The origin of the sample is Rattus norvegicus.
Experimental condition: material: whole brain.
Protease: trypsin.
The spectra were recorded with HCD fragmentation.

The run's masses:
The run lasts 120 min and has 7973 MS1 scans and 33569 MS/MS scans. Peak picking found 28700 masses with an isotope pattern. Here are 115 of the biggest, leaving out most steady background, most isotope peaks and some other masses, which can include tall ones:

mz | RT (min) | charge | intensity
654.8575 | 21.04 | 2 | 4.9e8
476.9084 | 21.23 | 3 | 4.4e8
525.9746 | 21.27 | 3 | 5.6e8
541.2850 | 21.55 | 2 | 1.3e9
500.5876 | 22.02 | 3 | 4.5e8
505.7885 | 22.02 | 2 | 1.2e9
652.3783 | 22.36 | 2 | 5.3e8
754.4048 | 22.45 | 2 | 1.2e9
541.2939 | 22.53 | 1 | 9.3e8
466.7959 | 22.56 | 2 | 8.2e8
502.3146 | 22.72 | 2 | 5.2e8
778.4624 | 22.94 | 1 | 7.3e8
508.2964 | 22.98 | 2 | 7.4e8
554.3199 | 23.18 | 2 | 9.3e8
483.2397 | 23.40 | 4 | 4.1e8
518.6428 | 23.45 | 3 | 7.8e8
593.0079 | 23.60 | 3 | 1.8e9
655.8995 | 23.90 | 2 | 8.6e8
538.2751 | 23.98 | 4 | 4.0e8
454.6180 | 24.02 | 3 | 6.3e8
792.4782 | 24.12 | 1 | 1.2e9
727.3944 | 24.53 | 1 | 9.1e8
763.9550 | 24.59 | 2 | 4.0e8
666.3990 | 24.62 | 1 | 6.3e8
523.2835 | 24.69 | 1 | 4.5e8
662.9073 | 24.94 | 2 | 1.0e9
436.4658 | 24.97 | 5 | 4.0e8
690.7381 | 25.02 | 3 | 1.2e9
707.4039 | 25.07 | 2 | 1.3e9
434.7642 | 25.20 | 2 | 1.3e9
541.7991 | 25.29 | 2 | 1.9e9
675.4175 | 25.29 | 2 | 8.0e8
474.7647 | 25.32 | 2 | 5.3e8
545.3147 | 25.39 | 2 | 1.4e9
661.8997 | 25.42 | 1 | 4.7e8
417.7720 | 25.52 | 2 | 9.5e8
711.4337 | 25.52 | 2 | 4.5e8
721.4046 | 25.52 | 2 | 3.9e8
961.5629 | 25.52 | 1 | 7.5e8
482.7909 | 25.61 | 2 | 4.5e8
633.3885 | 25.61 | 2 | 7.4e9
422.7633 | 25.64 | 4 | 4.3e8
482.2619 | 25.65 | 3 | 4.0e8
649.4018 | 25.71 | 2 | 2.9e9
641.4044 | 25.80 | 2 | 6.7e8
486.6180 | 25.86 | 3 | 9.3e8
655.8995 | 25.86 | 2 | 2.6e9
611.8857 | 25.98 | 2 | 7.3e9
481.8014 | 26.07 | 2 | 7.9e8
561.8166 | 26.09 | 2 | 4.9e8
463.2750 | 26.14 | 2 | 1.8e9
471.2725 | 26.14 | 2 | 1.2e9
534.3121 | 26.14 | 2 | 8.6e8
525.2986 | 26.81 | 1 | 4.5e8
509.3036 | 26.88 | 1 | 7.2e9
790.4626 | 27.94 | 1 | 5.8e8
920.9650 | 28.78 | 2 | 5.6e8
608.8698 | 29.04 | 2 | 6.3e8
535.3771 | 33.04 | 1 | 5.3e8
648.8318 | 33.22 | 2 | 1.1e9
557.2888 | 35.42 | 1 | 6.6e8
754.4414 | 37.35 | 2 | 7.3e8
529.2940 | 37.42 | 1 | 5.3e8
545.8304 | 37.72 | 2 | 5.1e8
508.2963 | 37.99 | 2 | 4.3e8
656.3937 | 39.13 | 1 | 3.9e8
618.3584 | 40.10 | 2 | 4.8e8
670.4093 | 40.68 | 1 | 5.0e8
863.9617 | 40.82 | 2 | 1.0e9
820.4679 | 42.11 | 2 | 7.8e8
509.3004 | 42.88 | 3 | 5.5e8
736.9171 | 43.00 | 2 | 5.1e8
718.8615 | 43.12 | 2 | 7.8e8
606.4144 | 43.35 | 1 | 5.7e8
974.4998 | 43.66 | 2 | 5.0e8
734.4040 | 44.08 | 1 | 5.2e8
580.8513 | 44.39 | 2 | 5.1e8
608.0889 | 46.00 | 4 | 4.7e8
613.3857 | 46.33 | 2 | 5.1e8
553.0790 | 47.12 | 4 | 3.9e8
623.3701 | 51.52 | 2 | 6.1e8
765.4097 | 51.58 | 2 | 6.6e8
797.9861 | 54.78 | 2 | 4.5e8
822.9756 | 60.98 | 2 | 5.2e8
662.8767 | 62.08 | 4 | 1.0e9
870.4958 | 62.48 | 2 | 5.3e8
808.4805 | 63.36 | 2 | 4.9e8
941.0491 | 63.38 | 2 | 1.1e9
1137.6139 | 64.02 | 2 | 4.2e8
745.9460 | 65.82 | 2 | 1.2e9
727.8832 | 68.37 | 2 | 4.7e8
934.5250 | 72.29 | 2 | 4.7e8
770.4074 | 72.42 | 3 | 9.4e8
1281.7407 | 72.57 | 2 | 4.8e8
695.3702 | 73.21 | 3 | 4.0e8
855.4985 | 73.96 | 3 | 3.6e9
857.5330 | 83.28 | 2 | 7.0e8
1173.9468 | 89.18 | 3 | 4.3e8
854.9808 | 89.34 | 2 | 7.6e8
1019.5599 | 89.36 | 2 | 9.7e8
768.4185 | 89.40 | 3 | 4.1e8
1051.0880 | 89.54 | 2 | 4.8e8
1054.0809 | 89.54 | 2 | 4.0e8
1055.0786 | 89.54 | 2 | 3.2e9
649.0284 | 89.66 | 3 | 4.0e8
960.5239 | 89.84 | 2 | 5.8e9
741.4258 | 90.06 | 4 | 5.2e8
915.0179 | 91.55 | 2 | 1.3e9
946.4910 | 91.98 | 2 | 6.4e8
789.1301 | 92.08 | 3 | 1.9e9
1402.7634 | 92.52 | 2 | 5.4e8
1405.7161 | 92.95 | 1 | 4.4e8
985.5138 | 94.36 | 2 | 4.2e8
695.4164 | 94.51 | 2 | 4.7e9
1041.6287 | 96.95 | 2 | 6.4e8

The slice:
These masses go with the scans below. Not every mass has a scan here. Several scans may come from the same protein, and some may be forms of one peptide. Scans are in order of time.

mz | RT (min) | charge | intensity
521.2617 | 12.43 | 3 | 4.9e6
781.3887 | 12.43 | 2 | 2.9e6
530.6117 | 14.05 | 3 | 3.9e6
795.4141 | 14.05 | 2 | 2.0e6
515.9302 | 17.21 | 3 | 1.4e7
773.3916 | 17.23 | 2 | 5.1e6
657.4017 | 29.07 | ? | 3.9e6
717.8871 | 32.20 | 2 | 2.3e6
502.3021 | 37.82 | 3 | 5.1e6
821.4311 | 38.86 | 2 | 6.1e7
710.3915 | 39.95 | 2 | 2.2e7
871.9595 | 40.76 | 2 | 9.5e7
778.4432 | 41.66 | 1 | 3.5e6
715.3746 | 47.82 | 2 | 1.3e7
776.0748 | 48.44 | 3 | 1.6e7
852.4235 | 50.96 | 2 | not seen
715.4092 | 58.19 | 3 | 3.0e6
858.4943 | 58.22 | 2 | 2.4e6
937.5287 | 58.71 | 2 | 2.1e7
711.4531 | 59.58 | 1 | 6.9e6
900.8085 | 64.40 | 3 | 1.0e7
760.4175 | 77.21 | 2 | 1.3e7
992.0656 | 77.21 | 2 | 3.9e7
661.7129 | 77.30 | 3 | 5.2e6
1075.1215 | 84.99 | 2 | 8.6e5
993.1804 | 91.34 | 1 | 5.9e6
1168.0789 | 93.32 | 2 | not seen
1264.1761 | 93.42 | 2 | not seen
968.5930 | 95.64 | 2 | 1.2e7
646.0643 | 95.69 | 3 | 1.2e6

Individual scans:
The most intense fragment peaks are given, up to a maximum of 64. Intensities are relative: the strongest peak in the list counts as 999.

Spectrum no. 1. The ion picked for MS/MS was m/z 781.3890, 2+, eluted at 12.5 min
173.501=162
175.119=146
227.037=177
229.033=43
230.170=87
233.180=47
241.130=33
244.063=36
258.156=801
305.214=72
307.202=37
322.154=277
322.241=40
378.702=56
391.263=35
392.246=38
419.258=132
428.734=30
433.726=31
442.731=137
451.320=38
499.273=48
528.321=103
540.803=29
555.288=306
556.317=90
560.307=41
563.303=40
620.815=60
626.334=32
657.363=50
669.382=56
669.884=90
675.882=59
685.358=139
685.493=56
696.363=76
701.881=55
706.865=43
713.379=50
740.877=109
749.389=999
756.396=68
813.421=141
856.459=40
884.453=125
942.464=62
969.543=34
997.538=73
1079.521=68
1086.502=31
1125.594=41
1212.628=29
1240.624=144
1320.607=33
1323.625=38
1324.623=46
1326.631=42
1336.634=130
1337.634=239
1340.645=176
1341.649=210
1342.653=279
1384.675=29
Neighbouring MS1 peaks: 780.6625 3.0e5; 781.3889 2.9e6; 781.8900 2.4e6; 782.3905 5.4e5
Explained peaks:
y1+ 175.119
y2-CH4SO+ 258.156
intact tag 305.214
y2+ 322.154
a1+ 391.263
b1+ 419.258
b5-H2O++ 433.726
b5++ 442.731
b6++ 499.273
a2+ 528.321
b2+ 556.317
b7++ 563.303
b8++ 620.815
a3+ 657.363
b3+ 685.358
prec-CH4SO++ 749.389
b4+ 756.396
y7-CH4SO+ 813.421
a5+ 856.459
b5+ 884.453
y8-CH4SO+ 942.464
a6+ 969.543
b6+ 997.538
y9-CH4SO+ 1079.521
b7+ 1125.594
a8+ 1212.628
b8+ 1240.624
Leading candidate: (tmtpro)-NHEAQIQDM(ox)R
Probability: 0.99
Protein: Myosin-10 (Myh10, Q9JLT0)

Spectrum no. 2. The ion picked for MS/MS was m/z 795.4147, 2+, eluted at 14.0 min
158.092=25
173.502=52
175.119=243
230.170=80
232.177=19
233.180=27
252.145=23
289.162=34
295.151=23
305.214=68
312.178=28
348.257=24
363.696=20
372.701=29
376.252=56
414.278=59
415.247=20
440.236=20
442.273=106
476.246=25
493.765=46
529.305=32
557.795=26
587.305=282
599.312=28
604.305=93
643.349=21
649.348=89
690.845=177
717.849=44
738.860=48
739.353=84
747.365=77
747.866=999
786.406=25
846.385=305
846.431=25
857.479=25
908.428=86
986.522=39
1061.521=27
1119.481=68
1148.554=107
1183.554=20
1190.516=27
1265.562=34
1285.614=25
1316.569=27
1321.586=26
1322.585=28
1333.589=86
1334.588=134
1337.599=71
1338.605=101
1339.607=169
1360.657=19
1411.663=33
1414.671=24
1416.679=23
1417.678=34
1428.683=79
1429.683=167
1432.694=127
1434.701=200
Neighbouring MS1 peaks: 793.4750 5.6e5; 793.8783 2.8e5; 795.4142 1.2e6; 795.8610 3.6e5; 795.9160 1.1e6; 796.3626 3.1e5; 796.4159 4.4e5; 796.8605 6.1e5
Explained peaks:
y1-NH3+ 158.092
y1+ 175.119
intact tag 305.214
a1+ 414.278
b1+ 442.273
y4+ 476.246
b6++ 493.765
b2+ 529.305
b7++ 557.795
b8-H2O++ 599.312
y5+ 604.305
b3+ 643.349
prec-H2O++ 786.406
y7+ 846.431
b5+ 857.479
b6+ 986.522
y9+ 1061.521
y10+ 1148.554
Leading candidate: (tmtpro)-HSNTLEQTAER
Probability: 0.99
Protein: TSC22 domain family, member 2 (Tsc22d2, D3ZDW3)

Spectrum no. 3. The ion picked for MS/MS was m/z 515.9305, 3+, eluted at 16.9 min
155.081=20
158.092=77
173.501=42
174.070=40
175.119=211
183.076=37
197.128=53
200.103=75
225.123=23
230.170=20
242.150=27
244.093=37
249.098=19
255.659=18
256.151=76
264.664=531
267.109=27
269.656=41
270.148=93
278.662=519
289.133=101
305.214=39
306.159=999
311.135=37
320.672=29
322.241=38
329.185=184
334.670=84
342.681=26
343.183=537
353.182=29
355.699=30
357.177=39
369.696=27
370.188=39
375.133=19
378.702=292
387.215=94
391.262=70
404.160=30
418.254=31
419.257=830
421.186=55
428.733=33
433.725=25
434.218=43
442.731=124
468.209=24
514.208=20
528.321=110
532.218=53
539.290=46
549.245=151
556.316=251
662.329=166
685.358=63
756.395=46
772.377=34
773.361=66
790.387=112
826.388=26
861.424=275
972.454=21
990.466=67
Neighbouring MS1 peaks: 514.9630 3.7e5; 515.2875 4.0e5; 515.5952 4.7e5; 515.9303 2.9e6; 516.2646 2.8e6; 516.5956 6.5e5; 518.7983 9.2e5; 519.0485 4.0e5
Compared with scan 1, the neutral mass is about 15.99 Da lighter. Recurring here: scan 1's b1+, b2+, b3+, b4+, b5++ and y1+. Moved by the same mass: scan 1's y2+ to 306.159.
Explained peaks:
y1-NH3+ 158.092
y1+ 175.119
int AQ 200.103
int QI 242.150
int QD 244.093
int HE-H2O 249.098
int HE 267.109
b2-H2O++ 269.656
b2-NH3++ 270.148
b2++ 278.662
y2-NH3+ 289.133
intact tag 305.214
y2+ 306.159
b3-NH3++ 334.670
b3++ 343.183
int IQD 357.177
b4-H2O++ 369.696
b4-NH3++ 370.188
int QDM 375.133
b4++ 378.702
a1+ 391.262
y3-NH3+ 404.160
b1+ 419.257
y3+ 421.186
b5-H2O++ 433.725
b5-NH3++ 434.218
b5++ 442.731
a2+ 528.321
y4-NH3+ 532.218
b2-NH3+ 539.290
y4+ 549.245
b2+ 556.316
y5+ 662.329
b3+ 685.358
b4+ 756.395
y6-H2O+ 772.377
y6-NH3+ 773.361
y6+ 790.387
y7+ 861.424
y8-H2O+ 972.454
y8+ 990.466
Leading candidate: (tmtpro)-NHEAQIQDMR
Probability: 0.99
Protein: Myosin-10 (Myh10, Q9JLT0)

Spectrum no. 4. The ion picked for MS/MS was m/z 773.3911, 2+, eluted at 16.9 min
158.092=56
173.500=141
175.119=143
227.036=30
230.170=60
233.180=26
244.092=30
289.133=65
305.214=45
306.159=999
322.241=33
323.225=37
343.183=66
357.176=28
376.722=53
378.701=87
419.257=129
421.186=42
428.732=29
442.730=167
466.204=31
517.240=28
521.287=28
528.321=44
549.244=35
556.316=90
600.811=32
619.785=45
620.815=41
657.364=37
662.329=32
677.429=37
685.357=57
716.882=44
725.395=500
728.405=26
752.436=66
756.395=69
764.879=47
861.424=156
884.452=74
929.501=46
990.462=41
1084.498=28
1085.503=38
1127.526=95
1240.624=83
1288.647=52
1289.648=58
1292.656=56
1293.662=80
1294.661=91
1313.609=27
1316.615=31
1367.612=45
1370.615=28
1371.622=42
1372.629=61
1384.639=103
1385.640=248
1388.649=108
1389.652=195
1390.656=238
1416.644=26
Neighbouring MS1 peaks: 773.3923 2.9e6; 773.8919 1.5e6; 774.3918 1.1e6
Same neutral mass as scan 3, at another charge and at about the same time. The peaks in common include scan 3's b5++, y1+, y2+, y3+, y4+, y5+, y7+ and y8+.
Explained peaks:
y1-NH3+ 158.092
y1+ 175.119
int QD 244.092
y2-NH3+ 289.133
intact tag 305.214
y2+ 306.159
int IQD 357.176
b1+ 419.257
y3+ 421.186
b5++ 442.730
int HEAQ 466.204
a2+ 528.321
y4+ 549.244
b2+ 556.316
b8++ 620.815
a3+ 657.364
y5+ 662.329
b3+ 685.357
a4+ 728.405
b4+ 756.395
prec-NH3++ 764.879
y7+ 861.424
b5+ 884.452
y8+ 990.462
y9+ 1127.526
b8+ 1240.624
Leading candidate: (tmtpro)-NHEAQIQDMR
Probability: 0.99
Protein: Myosin-10 (Myh10, Q9JLT0)

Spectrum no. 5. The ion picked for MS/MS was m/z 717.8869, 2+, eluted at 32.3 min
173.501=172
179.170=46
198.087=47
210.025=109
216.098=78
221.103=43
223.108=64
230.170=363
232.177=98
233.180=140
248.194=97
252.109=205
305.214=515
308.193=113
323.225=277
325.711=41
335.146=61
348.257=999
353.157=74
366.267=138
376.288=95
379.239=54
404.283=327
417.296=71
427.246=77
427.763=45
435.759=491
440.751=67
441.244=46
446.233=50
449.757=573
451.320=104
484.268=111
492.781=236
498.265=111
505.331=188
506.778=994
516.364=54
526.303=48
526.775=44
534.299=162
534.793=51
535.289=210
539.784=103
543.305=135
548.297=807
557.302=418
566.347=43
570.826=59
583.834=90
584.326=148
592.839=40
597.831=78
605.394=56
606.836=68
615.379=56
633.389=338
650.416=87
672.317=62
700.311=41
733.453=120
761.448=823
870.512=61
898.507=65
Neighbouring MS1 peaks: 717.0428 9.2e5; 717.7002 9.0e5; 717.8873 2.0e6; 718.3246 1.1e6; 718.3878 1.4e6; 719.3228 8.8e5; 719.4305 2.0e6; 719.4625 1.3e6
Explained peaks:
int NT-H2O 198.087
int NT 216.098
y2+ 223.108
int HN 252.109
intact tag 305.214
int HNT-H2O 335.146
int HNT 353.157
a1+ 376.288
b1+ 404.283
b5-H2O++ 440.751
b5-NH3++ 441.244
b5++ 449.757
b6-NH3++ 498.265
b2+ 505.331
b6++ 506.778
b7-H2O++ 548.297
b7++ 557.302
b8-H2O++ 597.831
a3+ 605.394
b8++ 606.836
b3-H2O+ 615.379
b3+ 633.389
a4+ 733.453
b4+ 761.448
a5+ 870.512
b5+ 898.507
Leading candidate: (tmtpro)-VTQQHNTVFG
Probability: 0.98
Protein: GMP reductase 1 (Gmpr, Q9Z244)

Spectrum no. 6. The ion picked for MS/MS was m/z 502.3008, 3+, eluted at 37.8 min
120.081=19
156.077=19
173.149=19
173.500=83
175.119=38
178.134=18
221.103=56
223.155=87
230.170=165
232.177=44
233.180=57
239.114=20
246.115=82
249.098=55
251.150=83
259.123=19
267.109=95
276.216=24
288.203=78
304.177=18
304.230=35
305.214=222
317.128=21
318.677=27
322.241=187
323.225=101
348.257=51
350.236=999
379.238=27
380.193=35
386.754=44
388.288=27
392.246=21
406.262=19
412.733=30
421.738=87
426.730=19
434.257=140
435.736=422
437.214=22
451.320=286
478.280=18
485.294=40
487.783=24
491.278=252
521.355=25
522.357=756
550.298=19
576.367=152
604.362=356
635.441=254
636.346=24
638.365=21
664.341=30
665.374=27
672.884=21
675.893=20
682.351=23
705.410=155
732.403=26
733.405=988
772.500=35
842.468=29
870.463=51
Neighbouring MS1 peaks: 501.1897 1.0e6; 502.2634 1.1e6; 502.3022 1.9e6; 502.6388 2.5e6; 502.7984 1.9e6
Explained peaks:
int HL-CO 223.155
int EH-CO 239.114
int EH-H2O 249.098
int HL 251.150
int EH 267.109
intact tag 305.214
int EHL 380.193
y4++ 386.754
a1+ 406.262
b5-H2O++ 426.730
b1+ 434.257
b5++ 435.736
int VAEH 437.214
y1+ 451.320
y6-NH3++ 478.280
y2+ 522.357
a3+ 576.367
b3+ 604.362
y3+ 635.441
a4+ 705.410
b4+ 733.405
y4+ 772.500
a5+ 842.468
b5+ 870.463
Leading candidate: (tmtpro)-EVAEHLAK(tmtpro)
Probability: 0.90
Protein: BTB domain and CNC homolog 1 (Bach1, A0ABK0LTU7)

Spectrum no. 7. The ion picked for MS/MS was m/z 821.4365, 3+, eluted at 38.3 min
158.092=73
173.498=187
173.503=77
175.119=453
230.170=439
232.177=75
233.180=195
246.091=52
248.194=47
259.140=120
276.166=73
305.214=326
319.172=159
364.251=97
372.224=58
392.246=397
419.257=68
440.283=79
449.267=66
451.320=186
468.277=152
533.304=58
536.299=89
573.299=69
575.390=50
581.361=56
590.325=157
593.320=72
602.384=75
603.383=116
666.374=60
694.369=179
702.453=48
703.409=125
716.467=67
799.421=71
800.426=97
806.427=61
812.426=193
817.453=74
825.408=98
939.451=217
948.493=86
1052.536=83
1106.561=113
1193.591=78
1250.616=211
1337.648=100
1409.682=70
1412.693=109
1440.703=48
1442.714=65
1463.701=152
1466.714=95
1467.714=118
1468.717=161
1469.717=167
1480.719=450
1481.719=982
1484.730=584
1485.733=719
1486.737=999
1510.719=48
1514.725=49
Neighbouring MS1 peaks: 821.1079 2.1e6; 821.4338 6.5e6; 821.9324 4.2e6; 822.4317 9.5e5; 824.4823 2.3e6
Explained peaks:
intact tag 305.214
a1+ 364.251
b1+ 392.246
b2+ 449.267
y1+ 451.320
b3+ 536.299
b4+ 593.320
a5+ 666.374
b5+ 694.369
b14++ 812.426
b6+ 825.408
b7+ 939.451
b8+ 1052.536
Leading candidate: (tmtpro)-SGSGTMNLGGSLTRQMEK(tmtpro)
Probability: 0.99
Protein: F-actin-capping protein subunit beta (Capzb, Q5XI32)

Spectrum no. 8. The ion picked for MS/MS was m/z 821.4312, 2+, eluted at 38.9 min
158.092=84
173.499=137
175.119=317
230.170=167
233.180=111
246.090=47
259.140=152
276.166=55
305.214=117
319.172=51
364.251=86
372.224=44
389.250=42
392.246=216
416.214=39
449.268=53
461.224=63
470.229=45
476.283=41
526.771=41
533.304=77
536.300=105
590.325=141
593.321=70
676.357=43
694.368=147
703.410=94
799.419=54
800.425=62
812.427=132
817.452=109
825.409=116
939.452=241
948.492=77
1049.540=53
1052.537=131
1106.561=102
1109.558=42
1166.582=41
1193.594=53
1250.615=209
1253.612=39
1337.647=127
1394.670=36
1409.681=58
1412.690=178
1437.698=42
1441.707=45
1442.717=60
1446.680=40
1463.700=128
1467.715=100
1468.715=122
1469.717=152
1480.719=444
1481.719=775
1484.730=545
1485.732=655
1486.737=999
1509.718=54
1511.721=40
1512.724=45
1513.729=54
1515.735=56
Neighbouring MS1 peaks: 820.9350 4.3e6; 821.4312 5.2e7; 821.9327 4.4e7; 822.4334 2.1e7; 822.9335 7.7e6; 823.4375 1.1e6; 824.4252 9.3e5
Compared with scan 7, this peptide measures about 820.44 Da lighter. The peaks in common include scan 7's b1+, b2+, b3+, b4+, b5+, b6+, b7+ and b8+.
Explained peaks:
y1-NH3+ 158.092
y1+ 175.119
y2-NH3+ 259.140
y2+ 276.166
intact tag 305.214
a1+ 364.251
y3-NH3+ 372.224
y3+ 389.250
b1+ 392.246
b2+ 449.268
y4+ 476.283
y5+ 533.304
b3+ 536.300
y6+ 590.325
b4+ 593.321
b5-H2O+ 676.357
b5+ 694.368
y7+ 703.410
y8-NH3+ 800.425
prec-H2O++ 812.427
y8+ 817.452
b6+ 825.409
b7+ 939.452
y9+ 948.492
y10+ 1049.540
b8+ 1052.537
y11+ 1106.561
b9+ 1109.558
b10+ 1166.582
y12+ 1193.594
y13+ 1250.615
b11+ 1253.612
Leading candidate: (tmtpro)-SGSGTMNLGGSLTR
Probability: 0.99
Protein: F-actin-capping protein subunit beta (Capzb, Q5XI32)

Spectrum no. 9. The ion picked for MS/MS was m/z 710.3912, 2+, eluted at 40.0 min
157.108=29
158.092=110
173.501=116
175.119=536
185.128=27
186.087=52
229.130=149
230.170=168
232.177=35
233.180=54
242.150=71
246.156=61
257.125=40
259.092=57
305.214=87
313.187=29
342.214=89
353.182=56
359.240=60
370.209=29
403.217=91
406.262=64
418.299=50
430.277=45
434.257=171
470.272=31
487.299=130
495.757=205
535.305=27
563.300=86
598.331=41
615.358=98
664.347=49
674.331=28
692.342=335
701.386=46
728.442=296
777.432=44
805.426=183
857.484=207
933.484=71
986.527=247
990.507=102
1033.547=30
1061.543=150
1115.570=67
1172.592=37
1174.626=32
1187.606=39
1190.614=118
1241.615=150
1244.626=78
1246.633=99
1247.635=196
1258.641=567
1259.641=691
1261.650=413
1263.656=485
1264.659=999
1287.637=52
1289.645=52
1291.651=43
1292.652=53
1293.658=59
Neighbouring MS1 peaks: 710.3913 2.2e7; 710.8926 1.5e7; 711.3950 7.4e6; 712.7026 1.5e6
Explained peaks:
y1-H2O+ 157.108
y1-NH3+ 158.092
y1+ 175.119
y2-NH3+ 229.130
int GAL 242.150
y2+ 246.156
int QGA 257.125
intact tag 305.214
int GALA 313.187
y3-NH3+ 342.214
y3+ 359.240
int LQGA 370.209
a1+ 406.262
y4+ 430.277
b1+ 434.257
y5-NH3+ 470.272
y5+ 487.299
a2+ 535.305
b2+ 563.300
y6-NH3+ 598.331
y6+ 615.358
a3+ 664.347
b3-H2O+ 674.331
b3+ 692.342
prec-H2O++ 701.386
y7+ 728.442
a4+ 777.432
b4+ 805.426
y8+ 857.484
b5+ 933.484
y9+ 986.527
b6+ 990.507
a7+ 1033.547
b7+ 1061.543
b8+ 1174.626
Leading candidate: (tmtpro)-EEELQGALAR
Probability: 0.99
Protein: Myosin-10 (Myh10, Q9JLT0)

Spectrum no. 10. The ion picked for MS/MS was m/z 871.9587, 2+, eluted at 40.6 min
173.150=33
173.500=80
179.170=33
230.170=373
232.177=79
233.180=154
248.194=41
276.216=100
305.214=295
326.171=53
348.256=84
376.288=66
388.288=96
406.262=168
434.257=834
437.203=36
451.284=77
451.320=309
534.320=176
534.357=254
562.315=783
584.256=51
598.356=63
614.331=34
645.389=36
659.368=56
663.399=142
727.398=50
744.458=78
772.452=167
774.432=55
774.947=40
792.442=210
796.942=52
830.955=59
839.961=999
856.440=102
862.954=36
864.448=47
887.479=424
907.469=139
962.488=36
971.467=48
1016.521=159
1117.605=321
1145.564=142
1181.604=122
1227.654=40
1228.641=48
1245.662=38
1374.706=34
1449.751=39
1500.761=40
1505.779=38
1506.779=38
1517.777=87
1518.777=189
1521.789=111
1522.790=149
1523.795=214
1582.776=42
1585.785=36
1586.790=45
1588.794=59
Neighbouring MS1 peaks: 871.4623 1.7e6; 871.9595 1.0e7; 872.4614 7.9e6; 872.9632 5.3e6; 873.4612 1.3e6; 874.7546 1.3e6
Explained peaks:
intact tag 305.214
int PLD 326.171
a1+ 406.262
b1+ 434.257
y1+ 451.320
a2+ 534.320
y2-CH4SO+ 534.357
b2+ 562.315
int PLDEE 584.256
y2+ 598.356
b3+ 659.368
y3-CH4SO+ 663.399
y3+ 727.398
a4+ 744.458
b4+ 772.452
y4-CH4SO+ 792.442
prec-CH4SO++ 839.961
y4+ 856.440
prec-H2O++ 862.954
b5+ 887.479
y5-CH4SO+ 907.469
y5+ 971.467
b6+ 1016.521
y7-CH4SO+ 1117.605
b7+ 1145.564
y7+ 1181.604
y8-CH4SO+ 1245.662
Leading candidate: (tmtpro)-EQPLDEEM(ox)K(tmtpro)
Probability: 0.99
Protein: Sodium/potassium-transporting ATPase subunit alpha-3 (Atp1a3, P06687)

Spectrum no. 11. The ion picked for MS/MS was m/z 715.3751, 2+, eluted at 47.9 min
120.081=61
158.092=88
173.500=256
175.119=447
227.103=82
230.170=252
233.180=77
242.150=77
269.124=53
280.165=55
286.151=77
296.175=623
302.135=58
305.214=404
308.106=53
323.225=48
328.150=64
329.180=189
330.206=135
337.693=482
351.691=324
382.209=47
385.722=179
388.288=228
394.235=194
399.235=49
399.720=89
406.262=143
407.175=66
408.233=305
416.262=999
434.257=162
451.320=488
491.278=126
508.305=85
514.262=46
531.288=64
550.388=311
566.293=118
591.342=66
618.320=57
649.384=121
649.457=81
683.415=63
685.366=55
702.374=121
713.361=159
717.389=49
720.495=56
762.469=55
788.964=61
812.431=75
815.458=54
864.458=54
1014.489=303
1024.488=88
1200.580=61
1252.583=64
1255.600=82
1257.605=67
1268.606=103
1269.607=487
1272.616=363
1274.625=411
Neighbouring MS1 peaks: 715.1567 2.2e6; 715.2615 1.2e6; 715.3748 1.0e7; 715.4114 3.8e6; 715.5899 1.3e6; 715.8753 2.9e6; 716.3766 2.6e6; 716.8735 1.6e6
Explained peaks:
imm. F 120.081
y1-NH3+ 158.092
y1+ 175.119
y2-NH3+ 286.151
int VSD 302.135
intact tag 305.214
y3-NH3+ 399.235
b1+ 406.262
int C(cam)FV 407.175
y3+ 416.262
y4-NH3+ 514.262
y4+ 531.288
b2+ 566.293
y5+ 618.320
a3+ 685.366
b3+ 713.361
y6+ 717.389
b4+ 812.431
y7+ 864.458
b6+ 1014.489
y8+ 1024.488
Leading candidate: (tmtpro)-TC(cam)FVSDLQR
Probability: 0.99
Protein: Actin related protein 10 (Actr10, A0A8I6A8R4)

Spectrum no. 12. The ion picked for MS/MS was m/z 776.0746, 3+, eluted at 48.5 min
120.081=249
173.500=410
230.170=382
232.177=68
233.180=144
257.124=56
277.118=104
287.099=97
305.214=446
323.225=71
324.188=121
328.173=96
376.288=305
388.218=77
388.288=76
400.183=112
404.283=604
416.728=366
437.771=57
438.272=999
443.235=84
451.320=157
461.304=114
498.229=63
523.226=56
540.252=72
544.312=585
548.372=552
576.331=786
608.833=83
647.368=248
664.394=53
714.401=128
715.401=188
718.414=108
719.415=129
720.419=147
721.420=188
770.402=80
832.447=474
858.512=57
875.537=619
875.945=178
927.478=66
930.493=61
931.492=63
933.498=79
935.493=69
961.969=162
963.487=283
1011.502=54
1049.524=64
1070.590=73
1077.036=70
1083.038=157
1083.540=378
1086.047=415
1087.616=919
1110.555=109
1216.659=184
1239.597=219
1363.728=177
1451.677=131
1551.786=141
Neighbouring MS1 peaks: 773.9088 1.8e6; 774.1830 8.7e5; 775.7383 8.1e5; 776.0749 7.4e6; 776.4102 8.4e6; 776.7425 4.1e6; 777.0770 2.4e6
Explained peaks:
imm. F 120.081
int AQG 257.124
int FE 277.118
int DGGG 287.099
intact tag 305.214
int GGGR 328.173
a1+ 376.288
b1+ 404.283
y6++ 438.272
y1+ 451.320
b2+ 461.304
int PDGGGR 540.252
y8++ 544.312
y2+ 548.372
b3+ 576.331
y9++ 608.833
b4+ 647.368
prec-NH3+++ 770.402
b6+ 832.447
y6-NH3+ 858.512
y6+ 875.537
y14++ 875.945
a7+ 935.493
y16++ 961.969
b7+ 963.487
y8-NH3+ 1070.590
y8+ 1087.616
b8+ 1110.555
y9+ 1216.659
b9+ 1239.597
y10+ 1363.728
b11+ 1451.677
y12+ 1551.786
Leading candidate: (tmtpro)-VGDAQGMFEPDGGGRPK(tmtpro)
Probability: 0.99
Protein: Sodium/calcium exchanger 2 (Slc8a2, P48768)

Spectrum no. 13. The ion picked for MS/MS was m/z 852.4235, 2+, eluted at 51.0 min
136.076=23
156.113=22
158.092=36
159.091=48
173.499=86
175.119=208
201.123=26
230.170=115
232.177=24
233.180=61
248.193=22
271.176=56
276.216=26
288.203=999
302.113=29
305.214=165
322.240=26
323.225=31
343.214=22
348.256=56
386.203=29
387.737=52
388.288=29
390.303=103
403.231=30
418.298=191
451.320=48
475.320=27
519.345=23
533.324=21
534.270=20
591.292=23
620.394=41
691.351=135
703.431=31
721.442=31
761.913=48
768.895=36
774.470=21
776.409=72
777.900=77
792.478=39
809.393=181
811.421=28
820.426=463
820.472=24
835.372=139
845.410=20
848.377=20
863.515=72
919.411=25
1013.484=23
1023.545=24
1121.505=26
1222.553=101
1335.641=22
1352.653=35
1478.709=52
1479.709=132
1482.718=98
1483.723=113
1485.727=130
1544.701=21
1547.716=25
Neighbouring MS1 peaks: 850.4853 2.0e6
Explained peaks:
y1-NH3+ 158.092
y1+ 175.119
y2-NH3+ 271.176
y2+ 288.203
intact tag 305.214
y3-NH3+ 386.203
a1+ 390.303
y3+ 403.231
b1+ 418.298
b2+ 519.345
y4+ 534.270
b3+ 620.394
b4-H2O+ 703.431
b4+ 721.442
b5-H2O+ 774.470
b5+ 792.478
prec-CH4SO++ 820.426
y7-CH4SO+ 848.377
b6+ 863.515
y8-CH4SO+ 919.411
b7+ 1023.545
y10-CH4SO+ 1121.505
y11-CH4SO+ 1222.553
b10-CH4SO+ 1352.653
Leading candidate: (tmtpro)-ITTTAAC(cam)M(ox)MDLR
Probability: 0.95
Protein: Gamma-aminobutyric acid receptor subunit beta-3 (Gabrb3, P63079) (or a close relative)

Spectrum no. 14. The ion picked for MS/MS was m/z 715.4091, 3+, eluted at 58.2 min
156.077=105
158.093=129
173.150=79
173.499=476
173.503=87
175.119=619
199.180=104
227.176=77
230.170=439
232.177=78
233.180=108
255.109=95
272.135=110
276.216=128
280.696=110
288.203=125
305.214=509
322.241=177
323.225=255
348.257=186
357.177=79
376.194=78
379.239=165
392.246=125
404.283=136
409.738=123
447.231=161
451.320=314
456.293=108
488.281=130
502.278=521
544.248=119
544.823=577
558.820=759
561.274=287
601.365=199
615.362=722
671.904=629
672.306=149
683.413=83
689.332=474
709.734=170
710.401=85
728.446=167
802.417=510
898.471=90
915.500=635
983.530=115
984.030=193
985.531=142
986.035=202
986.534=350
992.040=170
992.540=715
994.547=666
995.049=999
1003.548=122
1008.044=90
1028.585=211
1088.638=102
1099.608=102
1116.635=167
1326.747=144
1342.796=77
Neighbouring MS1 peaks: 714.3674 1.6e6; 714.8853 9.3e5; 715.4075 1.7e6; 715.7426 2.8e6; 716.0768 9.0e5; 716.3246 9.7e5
Explained peaks:
y1-NH3+ 158.093
y1+ 175.119
int LI-CO 199.180
int LI 227.176
y2-NH3+ 272.135
b2++ 280.696
intact tag 305.214
y3+ 376.194
b1+ 404.283
b4++ 409.738
y4+ 447.231
b6++ 502.278
y5-NH3+ 544.248
b7++ 558.820
y5+ 561.274
b8++ 615.362
b9++ 671.904
y6-NH3+ 672.306
y6+ 689.332
prec-NH3+++ 709.734
b10++ 728.446
y7+ 802.417
y8-NH3+ 898.471
y8+ 915.500
b6-H2O+ 985.531
b6+ 1003.548
y9+ 1028.585
a7+ 1088.638
b7-NH3+ 1099.608
b7+ 1116.635
y12+ 1326.747
b9+ 1342.796
Leading candidate: (tmtpro)-VREEGQLILLQNASNR
Probability: 0.99
Protein: 85/88 kDa calcium-independent phospholipase A2 (Pla2g6, P97570)

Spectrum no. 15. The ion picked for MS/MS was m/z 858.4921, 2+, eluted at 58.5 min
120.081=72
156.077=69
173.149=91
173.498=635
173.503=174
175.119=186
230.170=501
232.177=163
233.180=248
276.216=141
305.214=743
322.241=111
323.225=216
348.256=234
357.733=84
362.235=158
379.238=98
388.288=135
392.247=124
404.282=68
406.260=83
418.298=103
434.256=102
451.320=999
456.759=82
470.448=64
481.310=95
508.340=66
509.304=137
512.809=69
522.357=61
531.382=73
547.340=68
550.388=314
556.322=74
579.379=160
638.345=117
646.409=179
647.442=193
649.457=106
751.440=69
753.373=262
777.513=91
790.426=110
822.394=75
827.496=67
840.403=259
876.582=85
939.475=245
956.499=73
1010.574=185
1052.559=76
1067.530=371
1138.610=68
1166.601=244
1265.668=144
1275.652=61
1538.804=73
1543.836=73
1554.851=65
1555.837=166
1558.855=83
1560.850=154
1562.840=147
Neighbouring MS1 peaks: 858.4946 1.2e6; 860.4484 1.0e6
Explained peaks:
imm. F 120.081
intact tag 305.214
b1+ 362.235
y1+ 451.320
a2+ 481.310
b2+ 509.304
y2+ 550.388
b3+ 638.345
y3+ 649.457
b4+ 753.373
y4+ 777.513
b5-H2O+ 822.394
b5+ 840.403
y5+ 876.582
b6+ 939.475
b7+ 1067.530
a8+ 1138.610
b8+ 1166.601
b9+ 1265.668
Leading candidate: (tmtpro)-GFEDSVQVVK(tmtpro)
Probability: 0.99
Protein: Similar to human chromosome 5 open reading frame 15 (C10h5orf15, D3ZQ77)

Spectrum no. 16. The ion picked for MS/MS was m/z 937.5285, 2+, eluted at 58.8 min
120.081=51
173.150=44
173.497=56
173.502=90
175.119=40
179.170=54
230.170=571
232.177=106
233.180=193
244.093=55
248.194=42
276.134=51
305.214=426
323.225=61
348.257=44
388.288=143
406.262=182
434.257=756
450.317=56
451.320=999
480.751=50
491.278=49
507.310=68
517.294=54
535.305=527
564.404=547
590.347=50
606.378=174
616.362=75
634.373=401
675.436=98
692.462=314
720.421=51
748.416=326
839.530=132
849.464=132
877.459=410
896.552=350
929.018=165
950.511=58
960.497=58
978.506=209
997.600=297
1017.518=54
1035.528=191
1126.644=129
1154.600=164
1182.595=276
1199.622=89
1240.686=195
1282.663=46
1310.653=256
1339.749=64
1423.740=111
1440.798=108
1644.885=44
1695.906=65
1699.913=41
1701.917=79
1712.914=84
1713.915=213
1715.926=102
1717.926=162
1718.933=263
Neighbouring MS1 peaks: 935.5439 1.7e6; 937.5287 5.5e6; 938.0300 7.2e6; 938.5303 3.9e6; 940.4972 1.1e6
Explained peaks:
imm. F 120.081
int NE 244.093
int FQ 276.134
intact tag 305.214
a1+ 406.262
b1+ 434.257
y1+ 451.320
a2+ 507.310
b2-H2O+ 517.294
b2+ 535.305
y2+ 564.404
a3+ 606.378
b3-H2O+ 616.362
b3+ 634.373
y3-NH3+ 675.436
y3+ 692.462
a4+ 720.421
b4+ 748.416
y4+ 839.530
a5+ 849.464
b5+ 877.459
y5+ 896.552
prec-NH3++ 929.018
a6+ 950.511
b6-H2O+ 960.497
b6+ 978.506
y6+ 997.600
b7-H2O+ 1017.518
b7+ 1035.528
y7+ 1126.644
a8+ 1154.600
b8+ 1182.595
y8+ 1240.686
a9+ 1282.663
b9+ 1310.653
y9+ 1339.749
b10+ 1423.740
y10+ 1440.798
Leading candidate: (tmtpro)-ETVNETGFQLK(tmtpro)
Probability: 0.99
Protein: Sorting nexin-4 (Snx4, A0A8I6AAD8)

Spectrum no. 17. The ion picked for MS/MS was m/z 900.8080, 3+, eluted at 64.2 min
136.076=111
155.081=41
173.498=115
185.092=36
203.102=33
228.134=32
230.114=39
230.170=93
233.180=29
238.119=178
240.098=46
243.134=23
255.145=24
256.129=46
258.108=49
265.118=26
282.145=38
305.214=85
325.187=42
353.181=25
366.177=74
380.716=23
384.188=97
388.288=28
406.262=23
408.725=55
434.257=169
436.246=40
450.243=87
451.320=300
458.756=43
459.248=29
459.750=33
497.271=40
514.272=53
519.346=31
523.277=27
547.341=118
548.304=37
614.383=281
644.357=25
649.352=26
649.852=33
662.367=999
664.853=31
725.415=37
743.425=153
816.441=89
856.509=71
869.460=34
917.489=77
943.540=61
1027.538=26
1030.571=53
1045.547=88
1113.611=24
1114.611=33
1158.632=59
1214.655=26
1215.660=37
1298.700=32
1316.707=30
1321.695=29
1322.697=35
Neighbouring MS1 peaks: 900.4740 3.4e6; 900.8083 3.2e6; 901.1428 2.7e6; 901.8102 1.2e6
Explained peaks:
imm. Y 136.076
int PG 155.081
int TQ 230.114
int PGT-H2O 238.119
int LE 243.134
int PGT 256.129
int YT 265.118
intact tag 305.214
int PGTQ 384.188
a1+ 406.262
b1+ 434.257
y1+ 451.320
int PGTQL 497.271
a2+ 519.346
b2+ 547.341
y2+ 614.383
b3-H2O+ 644.357
b3+ 662.367
y3-H2O+ 725.415
y3+ 743.425
b5+ 816.441
y4+ 856.509
b6+ 917.489
y5+ 943.540
b7-H2O+ 1027.538
y6+ 1030.571
b7+ 1045.547
y7-H2O+ 1113.611
y7-H2O+ M+1 1114.611
b8+ 1158.632
y8-CH4SO+ 1214.655
y8-CH4SO+ M+1 1215.660
b9+ 1321.695
b9+ M+1 1322.697
Leading candidate: (tmtpro)-EIDPGTQLYTM(ox)TSSLEYK(tmtpro)
Probability: 0.90
Protein: CD166 antigen (Alcam, O35112)

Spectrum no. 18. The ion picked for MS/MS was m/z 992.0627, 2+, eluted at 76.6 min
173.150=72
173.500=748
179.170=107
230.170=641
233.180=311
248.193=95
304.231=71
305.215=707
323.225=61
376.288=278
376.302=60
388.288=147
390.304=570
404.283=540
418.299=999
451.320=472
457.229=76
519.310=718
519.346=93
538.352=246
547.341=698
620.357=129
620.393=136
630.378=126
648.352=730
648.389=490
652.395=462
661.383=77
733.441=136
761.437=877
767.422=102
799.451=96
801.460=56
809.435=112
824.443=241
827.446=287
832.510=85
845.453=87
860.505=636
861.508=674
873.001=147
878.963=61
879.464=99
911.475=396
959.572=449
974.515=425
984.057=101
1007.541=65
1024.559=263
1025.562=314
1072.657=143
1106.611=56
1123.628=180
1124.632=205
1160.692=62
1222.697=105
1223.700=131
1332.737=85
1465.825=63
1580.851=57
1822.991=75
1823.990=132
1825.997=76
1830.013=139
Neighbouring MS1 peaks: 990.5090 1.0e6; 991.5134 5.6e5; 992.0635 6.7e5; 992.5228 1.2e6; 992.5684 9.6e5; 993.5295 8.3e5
Explained peaks:
intact tag 305.215
a1+ 376.288
b1+ 404.283
y1+ 451.320
int DEIV 457.229
b2+ 519.310
y2+ 538.352
a3+ 620.357
b3+ 648.352
y3+ 652.395
a4+ 733.441
b4+ 761.437
y4+ 767.422
y5+ 824.443
a5+ 832.510
b5+ 860.505
b5+ M+1 861.508
y6+ 911.475
b6+ 959.572
y7-NH3+ 1007.541
y7+ 1024.559
y7+ M+1 1025.562
b7+ 1072.657
y8-NH3+ 1106.611
y8+ 1123.628
y8+ M+1 1124.632
y9+ 1222.697
y9+ M+1 1223.700
Leading candidate: (tmtpro)-VDEIVVLSGDNSK(tmtpro)
Probability: 0.99
Protein: Flotillin-2 (Flot2, Q9Z2S9)

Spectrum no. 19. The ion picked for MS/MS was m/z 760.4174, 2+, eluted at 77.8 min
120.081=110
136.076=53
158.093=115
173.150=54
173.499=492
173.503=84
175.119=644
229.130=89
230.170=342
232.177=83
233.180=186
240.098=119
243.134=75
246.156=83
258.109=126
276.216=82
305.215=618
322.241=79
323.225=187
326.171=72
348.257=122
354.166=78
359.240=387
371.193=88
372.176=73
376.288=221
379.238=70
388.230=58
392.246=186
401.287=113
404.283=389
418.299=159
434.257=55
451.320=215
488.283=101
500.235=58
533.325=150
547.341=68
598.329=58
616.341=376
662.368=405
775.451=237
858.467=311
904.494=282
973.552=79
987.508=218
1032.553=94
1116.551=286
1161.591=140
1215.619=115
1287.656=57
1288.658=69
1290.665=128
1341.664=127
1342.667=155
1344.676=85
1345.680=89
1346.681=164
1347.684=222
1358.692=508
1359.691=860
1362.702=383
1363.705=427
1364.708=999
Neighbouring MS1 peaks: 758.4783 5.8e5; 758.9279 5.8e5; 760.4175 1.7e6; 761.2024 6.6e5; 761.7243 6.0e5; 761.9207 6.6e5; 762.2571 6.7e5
Explained peaks:
y1-NH3+ 158.093
y1+ 175.119
y2-NH3+ 229.130
y2+ 246.156
intact tag 305.215
int EEL-H2O 354.166
y3+ 359.240
int LEQ 371.193
int EEL 372.176
a1+ 376.288
b1+ 404.283
y4+ 488.283
int ELEQ 500.235
b2+ 533.325
y5-H2O+ 598.329
y5+ 616.341
b3+ 662.368
b4+ 775.451
y7+ 858.467
b5+ 904.494
y8+ 987.508
b6+ 1032.553
y9+ 1116.551
b7+ 1161.591
Leading candidate: (tmtpro)-VEELEQELAR
Probability: 0.99
Protein: Ubiquitin-like modifier-activating enzyme 5 (Uba5, Q5M7A4)

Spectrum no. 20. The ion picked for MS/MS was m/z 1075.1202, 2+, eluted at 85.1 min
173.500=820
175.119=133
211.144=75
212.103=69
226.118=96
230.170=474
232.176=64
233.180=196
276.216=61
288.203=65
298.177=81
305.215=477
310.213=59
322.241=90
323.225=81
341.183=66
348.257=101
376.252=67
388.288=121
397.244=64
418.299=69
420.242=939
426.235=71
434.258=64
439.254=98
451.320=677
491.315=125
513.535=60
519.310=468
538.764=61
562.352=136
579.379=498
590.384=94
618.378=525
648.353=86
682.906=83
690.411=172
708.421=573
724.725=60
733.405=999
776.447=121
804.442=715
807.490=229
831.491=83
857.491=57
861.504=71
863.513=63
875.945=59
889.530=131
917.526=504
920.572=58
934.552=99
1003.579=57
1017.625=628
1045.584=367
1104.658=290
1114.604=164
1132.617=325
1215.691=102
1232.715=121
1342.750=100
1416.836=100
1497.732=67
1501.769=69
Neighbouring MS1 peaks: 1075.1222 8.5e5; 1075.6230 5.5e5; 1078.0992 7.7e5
Explained peaks:
int PL 211.144
int SPL 298.177
intact tag 305.215
int PLV 310.213
int SPLV 397.244
b1+ 420.242
int LQSP 426.235
int PLVE 439.254
y1+ 451.320
a2+ 491.315
b2+ 519.310
y2-NH3+ 562.352
y2+ 579.379
a3+ 590.384
b3+ 618.378
y3-H2O+ 690.411
y3+ 708.421
b4+ 733.405
a5+ 776.447
b5+ 804.442
y4+ 807.490
a6+ 889.530
b6+ 917.526
y5+ 920.572
y6+ 1017.625
b7+ 1045.584
y7+ 1104.658
b8-H2O+ 1114.604
b8+ 1132.617
y8-NH3+ 1215.691
y8+ 1232.715
b10+ 1342.750
y10+ 1416.836
Leading candidate: (tmtpro)-DVVDALQSPLVEQK(tmtpro)
Probability: 0.99
Protein: Acyl-coenzyme A thioesterase 1 (Acot1, O88267)

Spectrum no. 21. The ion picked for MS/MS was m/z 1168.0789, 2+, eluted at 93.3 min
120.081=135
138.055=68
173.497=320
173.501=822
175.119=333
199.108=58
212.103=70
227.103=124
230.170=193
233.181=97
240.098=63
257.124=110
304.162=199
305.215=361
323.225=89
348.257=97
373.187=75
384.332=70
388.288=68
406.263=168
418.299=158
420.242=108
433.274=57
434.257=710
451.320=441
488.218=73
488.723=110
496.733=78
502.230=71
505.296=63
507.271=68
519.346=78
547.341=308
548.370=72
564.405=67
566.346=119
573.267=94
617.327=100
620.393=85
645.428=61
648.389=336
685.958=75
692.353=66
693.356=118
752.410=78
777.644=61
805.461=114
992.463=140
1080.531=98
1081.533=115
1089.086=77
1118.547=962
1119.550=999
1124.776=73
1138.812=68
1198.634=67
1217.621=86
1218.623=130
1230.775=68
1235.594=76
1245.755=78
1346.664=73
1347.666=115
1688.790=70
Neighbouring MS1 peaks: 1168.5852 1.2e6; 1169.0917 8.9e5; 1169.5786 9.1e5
Explained peaks:
imm. F 120.081
y1+ 175.119
y2+ 304.162
intact tag 305.215
int PFQ 373.187
a1+ 406.263
b1+ 434.257
int PFQE 502.230
a2+ 519.346
b2+ 547.341
int PFQEA 573.267
y5+ 617.327
a3+ 620.393
b3+ 648.389
y9+ 1118.547
y9+ M+1 1119.550
b8+ 1217.621
y11+ 1346.664
y11+ M+1 1347.666
Leading candidate: (tmtpro)-EITPEDLDPFQEALEER
Probability: 0.99
Protein: Myelin transcription factor 1-like protein (Myt1l, P70475)

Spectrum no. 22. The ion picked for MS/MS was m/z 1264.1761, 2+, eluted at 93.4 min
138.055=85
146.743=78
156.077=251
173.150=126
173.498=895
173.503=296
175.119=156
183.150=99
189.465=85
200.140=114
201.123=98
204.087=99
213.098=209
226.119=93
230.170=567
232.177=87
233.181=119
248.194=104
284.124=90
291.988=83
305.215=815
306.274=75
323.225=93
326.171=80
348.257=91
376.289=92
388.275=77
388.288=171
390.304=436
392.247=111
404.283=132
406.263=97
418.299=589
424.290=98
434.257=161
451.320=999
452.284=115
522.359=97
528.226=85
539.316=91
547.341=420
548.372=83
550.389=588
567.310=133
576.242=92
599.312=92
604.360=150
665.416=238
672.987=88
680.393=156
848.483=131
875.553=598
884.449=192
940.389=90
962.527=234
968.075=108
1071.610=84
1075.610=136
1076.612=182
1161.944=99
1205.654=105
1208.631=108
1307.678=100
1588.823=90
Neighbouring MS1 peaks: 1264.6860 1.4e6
Explained peaks:
int EGP 284.124
intact tag 305.215
int DPI 326.171
a1+ 390.304
b1+ 418.299
y1+ 451.320
b2+ 547.341
y2+ 550.389
b3+ 604.360
y3+ 665.416
b5+ 848.483
y5+ 875.553
b6+ 962.527
b7+ 1075.610
b7+ M+1 1076.612
b12-CH4SO+ 1588.823
Leading candidate: (tmtpro)-LEGPFNIESVM(ox)DPIDVK(tmtpro)
Probability: 0.90
Protein: Glypican 6 (Gpc6, A0ABK0M181)

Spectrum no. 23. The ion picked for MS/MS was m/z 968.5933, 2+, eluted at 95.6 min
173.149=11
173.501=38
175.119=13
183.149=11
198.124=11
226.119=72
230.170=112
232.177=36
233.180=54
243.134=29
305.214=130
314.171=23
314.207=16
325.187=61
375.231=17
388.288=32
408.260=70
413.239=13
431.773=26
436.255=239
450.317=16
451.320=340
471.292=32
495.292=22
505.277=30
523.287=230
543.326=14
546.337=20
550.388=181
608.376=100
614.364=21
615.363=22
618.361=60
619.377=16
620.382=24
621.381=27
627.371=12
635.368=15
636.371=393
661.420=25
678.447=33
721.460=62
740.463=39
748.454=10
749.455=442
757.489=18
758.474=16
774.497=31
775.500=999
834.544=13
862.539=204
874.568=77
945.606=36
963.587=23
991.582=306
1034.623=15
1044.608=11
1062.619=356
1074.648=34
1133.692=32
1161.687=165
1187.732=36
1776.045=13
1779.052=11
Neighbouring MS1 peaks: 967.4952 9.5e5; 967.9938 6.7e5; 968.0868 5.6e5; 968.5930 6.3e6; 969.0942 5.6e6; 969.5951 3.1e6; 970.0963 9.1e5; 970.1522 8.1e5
Explained peaks:
int PQ-CO 198.124
int PQ 226.119
int LE 243.134
intact tag 305.214
int LEA 314.171
int SLI 314.207
int VPQ 325.187
a1+ 408.260
int LEAV 413.239
b1+ 436.255
y1+ 451.320
a2+ 495.292
b2-H2O+ 505.277
b2+ 523.287
y2+ 550.388
a3+ 608.376
b3-H2O+ 618.361
b3+ 636.371
y3-NH3+ 661.420
y3+ 678.447
a4+ 721.460
b4+ 749.455
y4-H2O+ 757.489
y4-NH3+ 758.474
y4+ 775.500
a5+ 834.544
b5+ 862.539
y5+ 874.568
y6+ 945.606
a6+ 963.587
b6+ 991.582
a7+ 1034.623
b7-H2O+ 1044.608
b7+ 1062.619
y7+ 1074.648
a8+ 1133.692
b8+ 1161.687
y8+ 1187.732
Leading candidate: (tmtpro)-MSLILEAVPQVK(tmtpro)
Probability: 0.99
Protein: GMP reductase 1 (Gmpr, Q9Z244)

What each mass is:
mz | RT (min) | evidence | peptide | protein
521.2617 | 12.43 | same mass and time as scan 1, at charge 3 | (tmtpro)-NHEAQIQDM(ox)R | Myh10
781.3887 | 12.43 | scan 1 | (tmtpro)-NHEAQIQDM(ox)R | Myh10
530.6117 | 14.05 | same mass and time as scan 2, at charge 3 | (tmtpro)-HSNTLEQTAER | Tsc22d2
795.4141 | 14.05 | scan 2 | (tmtpro)-HSNTLEQTAER | Tsc22d2
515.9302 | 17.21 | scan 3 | (tmtpro)-NHEAQIQDMR | Myh10
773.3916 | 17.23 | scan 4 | (tmtpro)-NHEAQIQDMR | Myh10
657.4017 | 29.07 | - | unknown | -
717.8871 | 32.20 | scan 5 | (tmtpro)-VTQQHNTVFG | Gmpr
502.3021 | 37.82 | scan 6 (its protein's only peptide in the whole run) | (tmtpro)-EVAEHLAK(tmtpro) | Bach1 (rests on one peptide)
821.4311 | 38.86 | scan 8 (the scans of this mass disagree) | (tmtpro)-SGSGTMNLGGSLTR | Capzb
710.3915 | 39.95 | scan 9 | (tmtpro)-EEELQGALAR | Myh10
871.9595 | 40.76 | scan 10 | (tmtpro)-EQPLDEEM(ox)K(tmtpro) | Atp1a3
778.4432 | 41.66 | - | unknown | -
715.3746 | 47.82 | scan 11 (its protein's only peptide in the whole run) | (tmtpro)-TC(cam)FVSDLQR | Actr10 (rests on one peptide)
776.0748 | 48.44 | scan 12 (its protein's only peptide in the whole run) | (tmtpro)-VGDAQGMFEPDGGGRPK(tmtpro) | Slc8a2 (rests on one peptide)
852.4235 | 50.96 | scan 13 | (tmtpro)-ITTTAAC(cam)M(ox)MDLR | Gabrb3 (or a close relative)
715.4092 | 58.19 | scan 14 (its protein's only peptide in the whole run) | (tmtpro)-VREEGQLILLQNASNR | Pla2g6 (rests on one peptide)
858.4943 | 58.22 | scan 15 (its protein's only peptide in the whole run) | (tmtpro)-GFEDSVQVVK(tmtpro) | C10h5orf15 (rests on one peptide)
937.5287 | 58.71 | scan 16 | (tmtpro)-ETVNETGFQLK(tmtpro) | Snx4
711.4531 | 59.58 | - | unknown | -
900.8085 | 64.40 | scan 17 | (tmtpro)-EIDPGTQLYTM(ox)TSSLEYK(tmtpro) | Alcam
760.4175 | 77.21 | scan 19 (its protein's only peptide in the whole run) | (tmtpro)-VEELEQELAR | Uba5 (rests on one peptide)
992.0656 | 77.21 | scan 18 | (tmtpro)-VDEIVVLSGDNSK(tmtpro) | Flot2
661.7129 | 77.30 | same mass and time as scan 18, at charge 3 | (tmtpro)-VDEIVVLSGDNSK(tmtpro) | Flot2
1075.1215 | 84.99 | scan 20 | (tmtpro)-DVVDALQSPLVEQK(tmtpro) | Acot1
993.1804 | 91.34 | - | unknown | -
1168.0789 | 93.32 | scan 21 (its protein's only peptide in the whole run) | (tmtpro)-EITPEDLDPFQEALEER | Myt1l (rests on one peptide)
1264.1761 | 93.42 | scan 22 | (tmtpro)-LEGPFNIESVM(ox)DPIDVK(tmtpro) | Gpc6
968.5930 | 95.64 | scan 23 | (tmtpro)-MSLILEAVPQVK(tmtpro) | Gmpr
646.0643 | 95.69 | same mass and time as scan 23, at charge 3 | (tmtpro)-MSLILEAVPQVK(tmtpro) | Gmpr

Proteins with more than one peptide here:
- Scans 1, 3, 4 and 9: 2 peptides of Myosin-10 (Myh10, Q9JLT0). These scans cover residues 1089-1098 and 1189-1198 of its 1976 residues.
- Scans 5 and 23: 2 peptides of GMP reductase 1 (Gmpr, Q9Z244). These scans cover residues 113-124 and 336-345 of its 345 residues.
- Scans 7 and 8: 2 peptides of F-actin-capping protein subunit beta (Capzb, Q5XI32). These scans cover residues 182-199 of its 272 residues.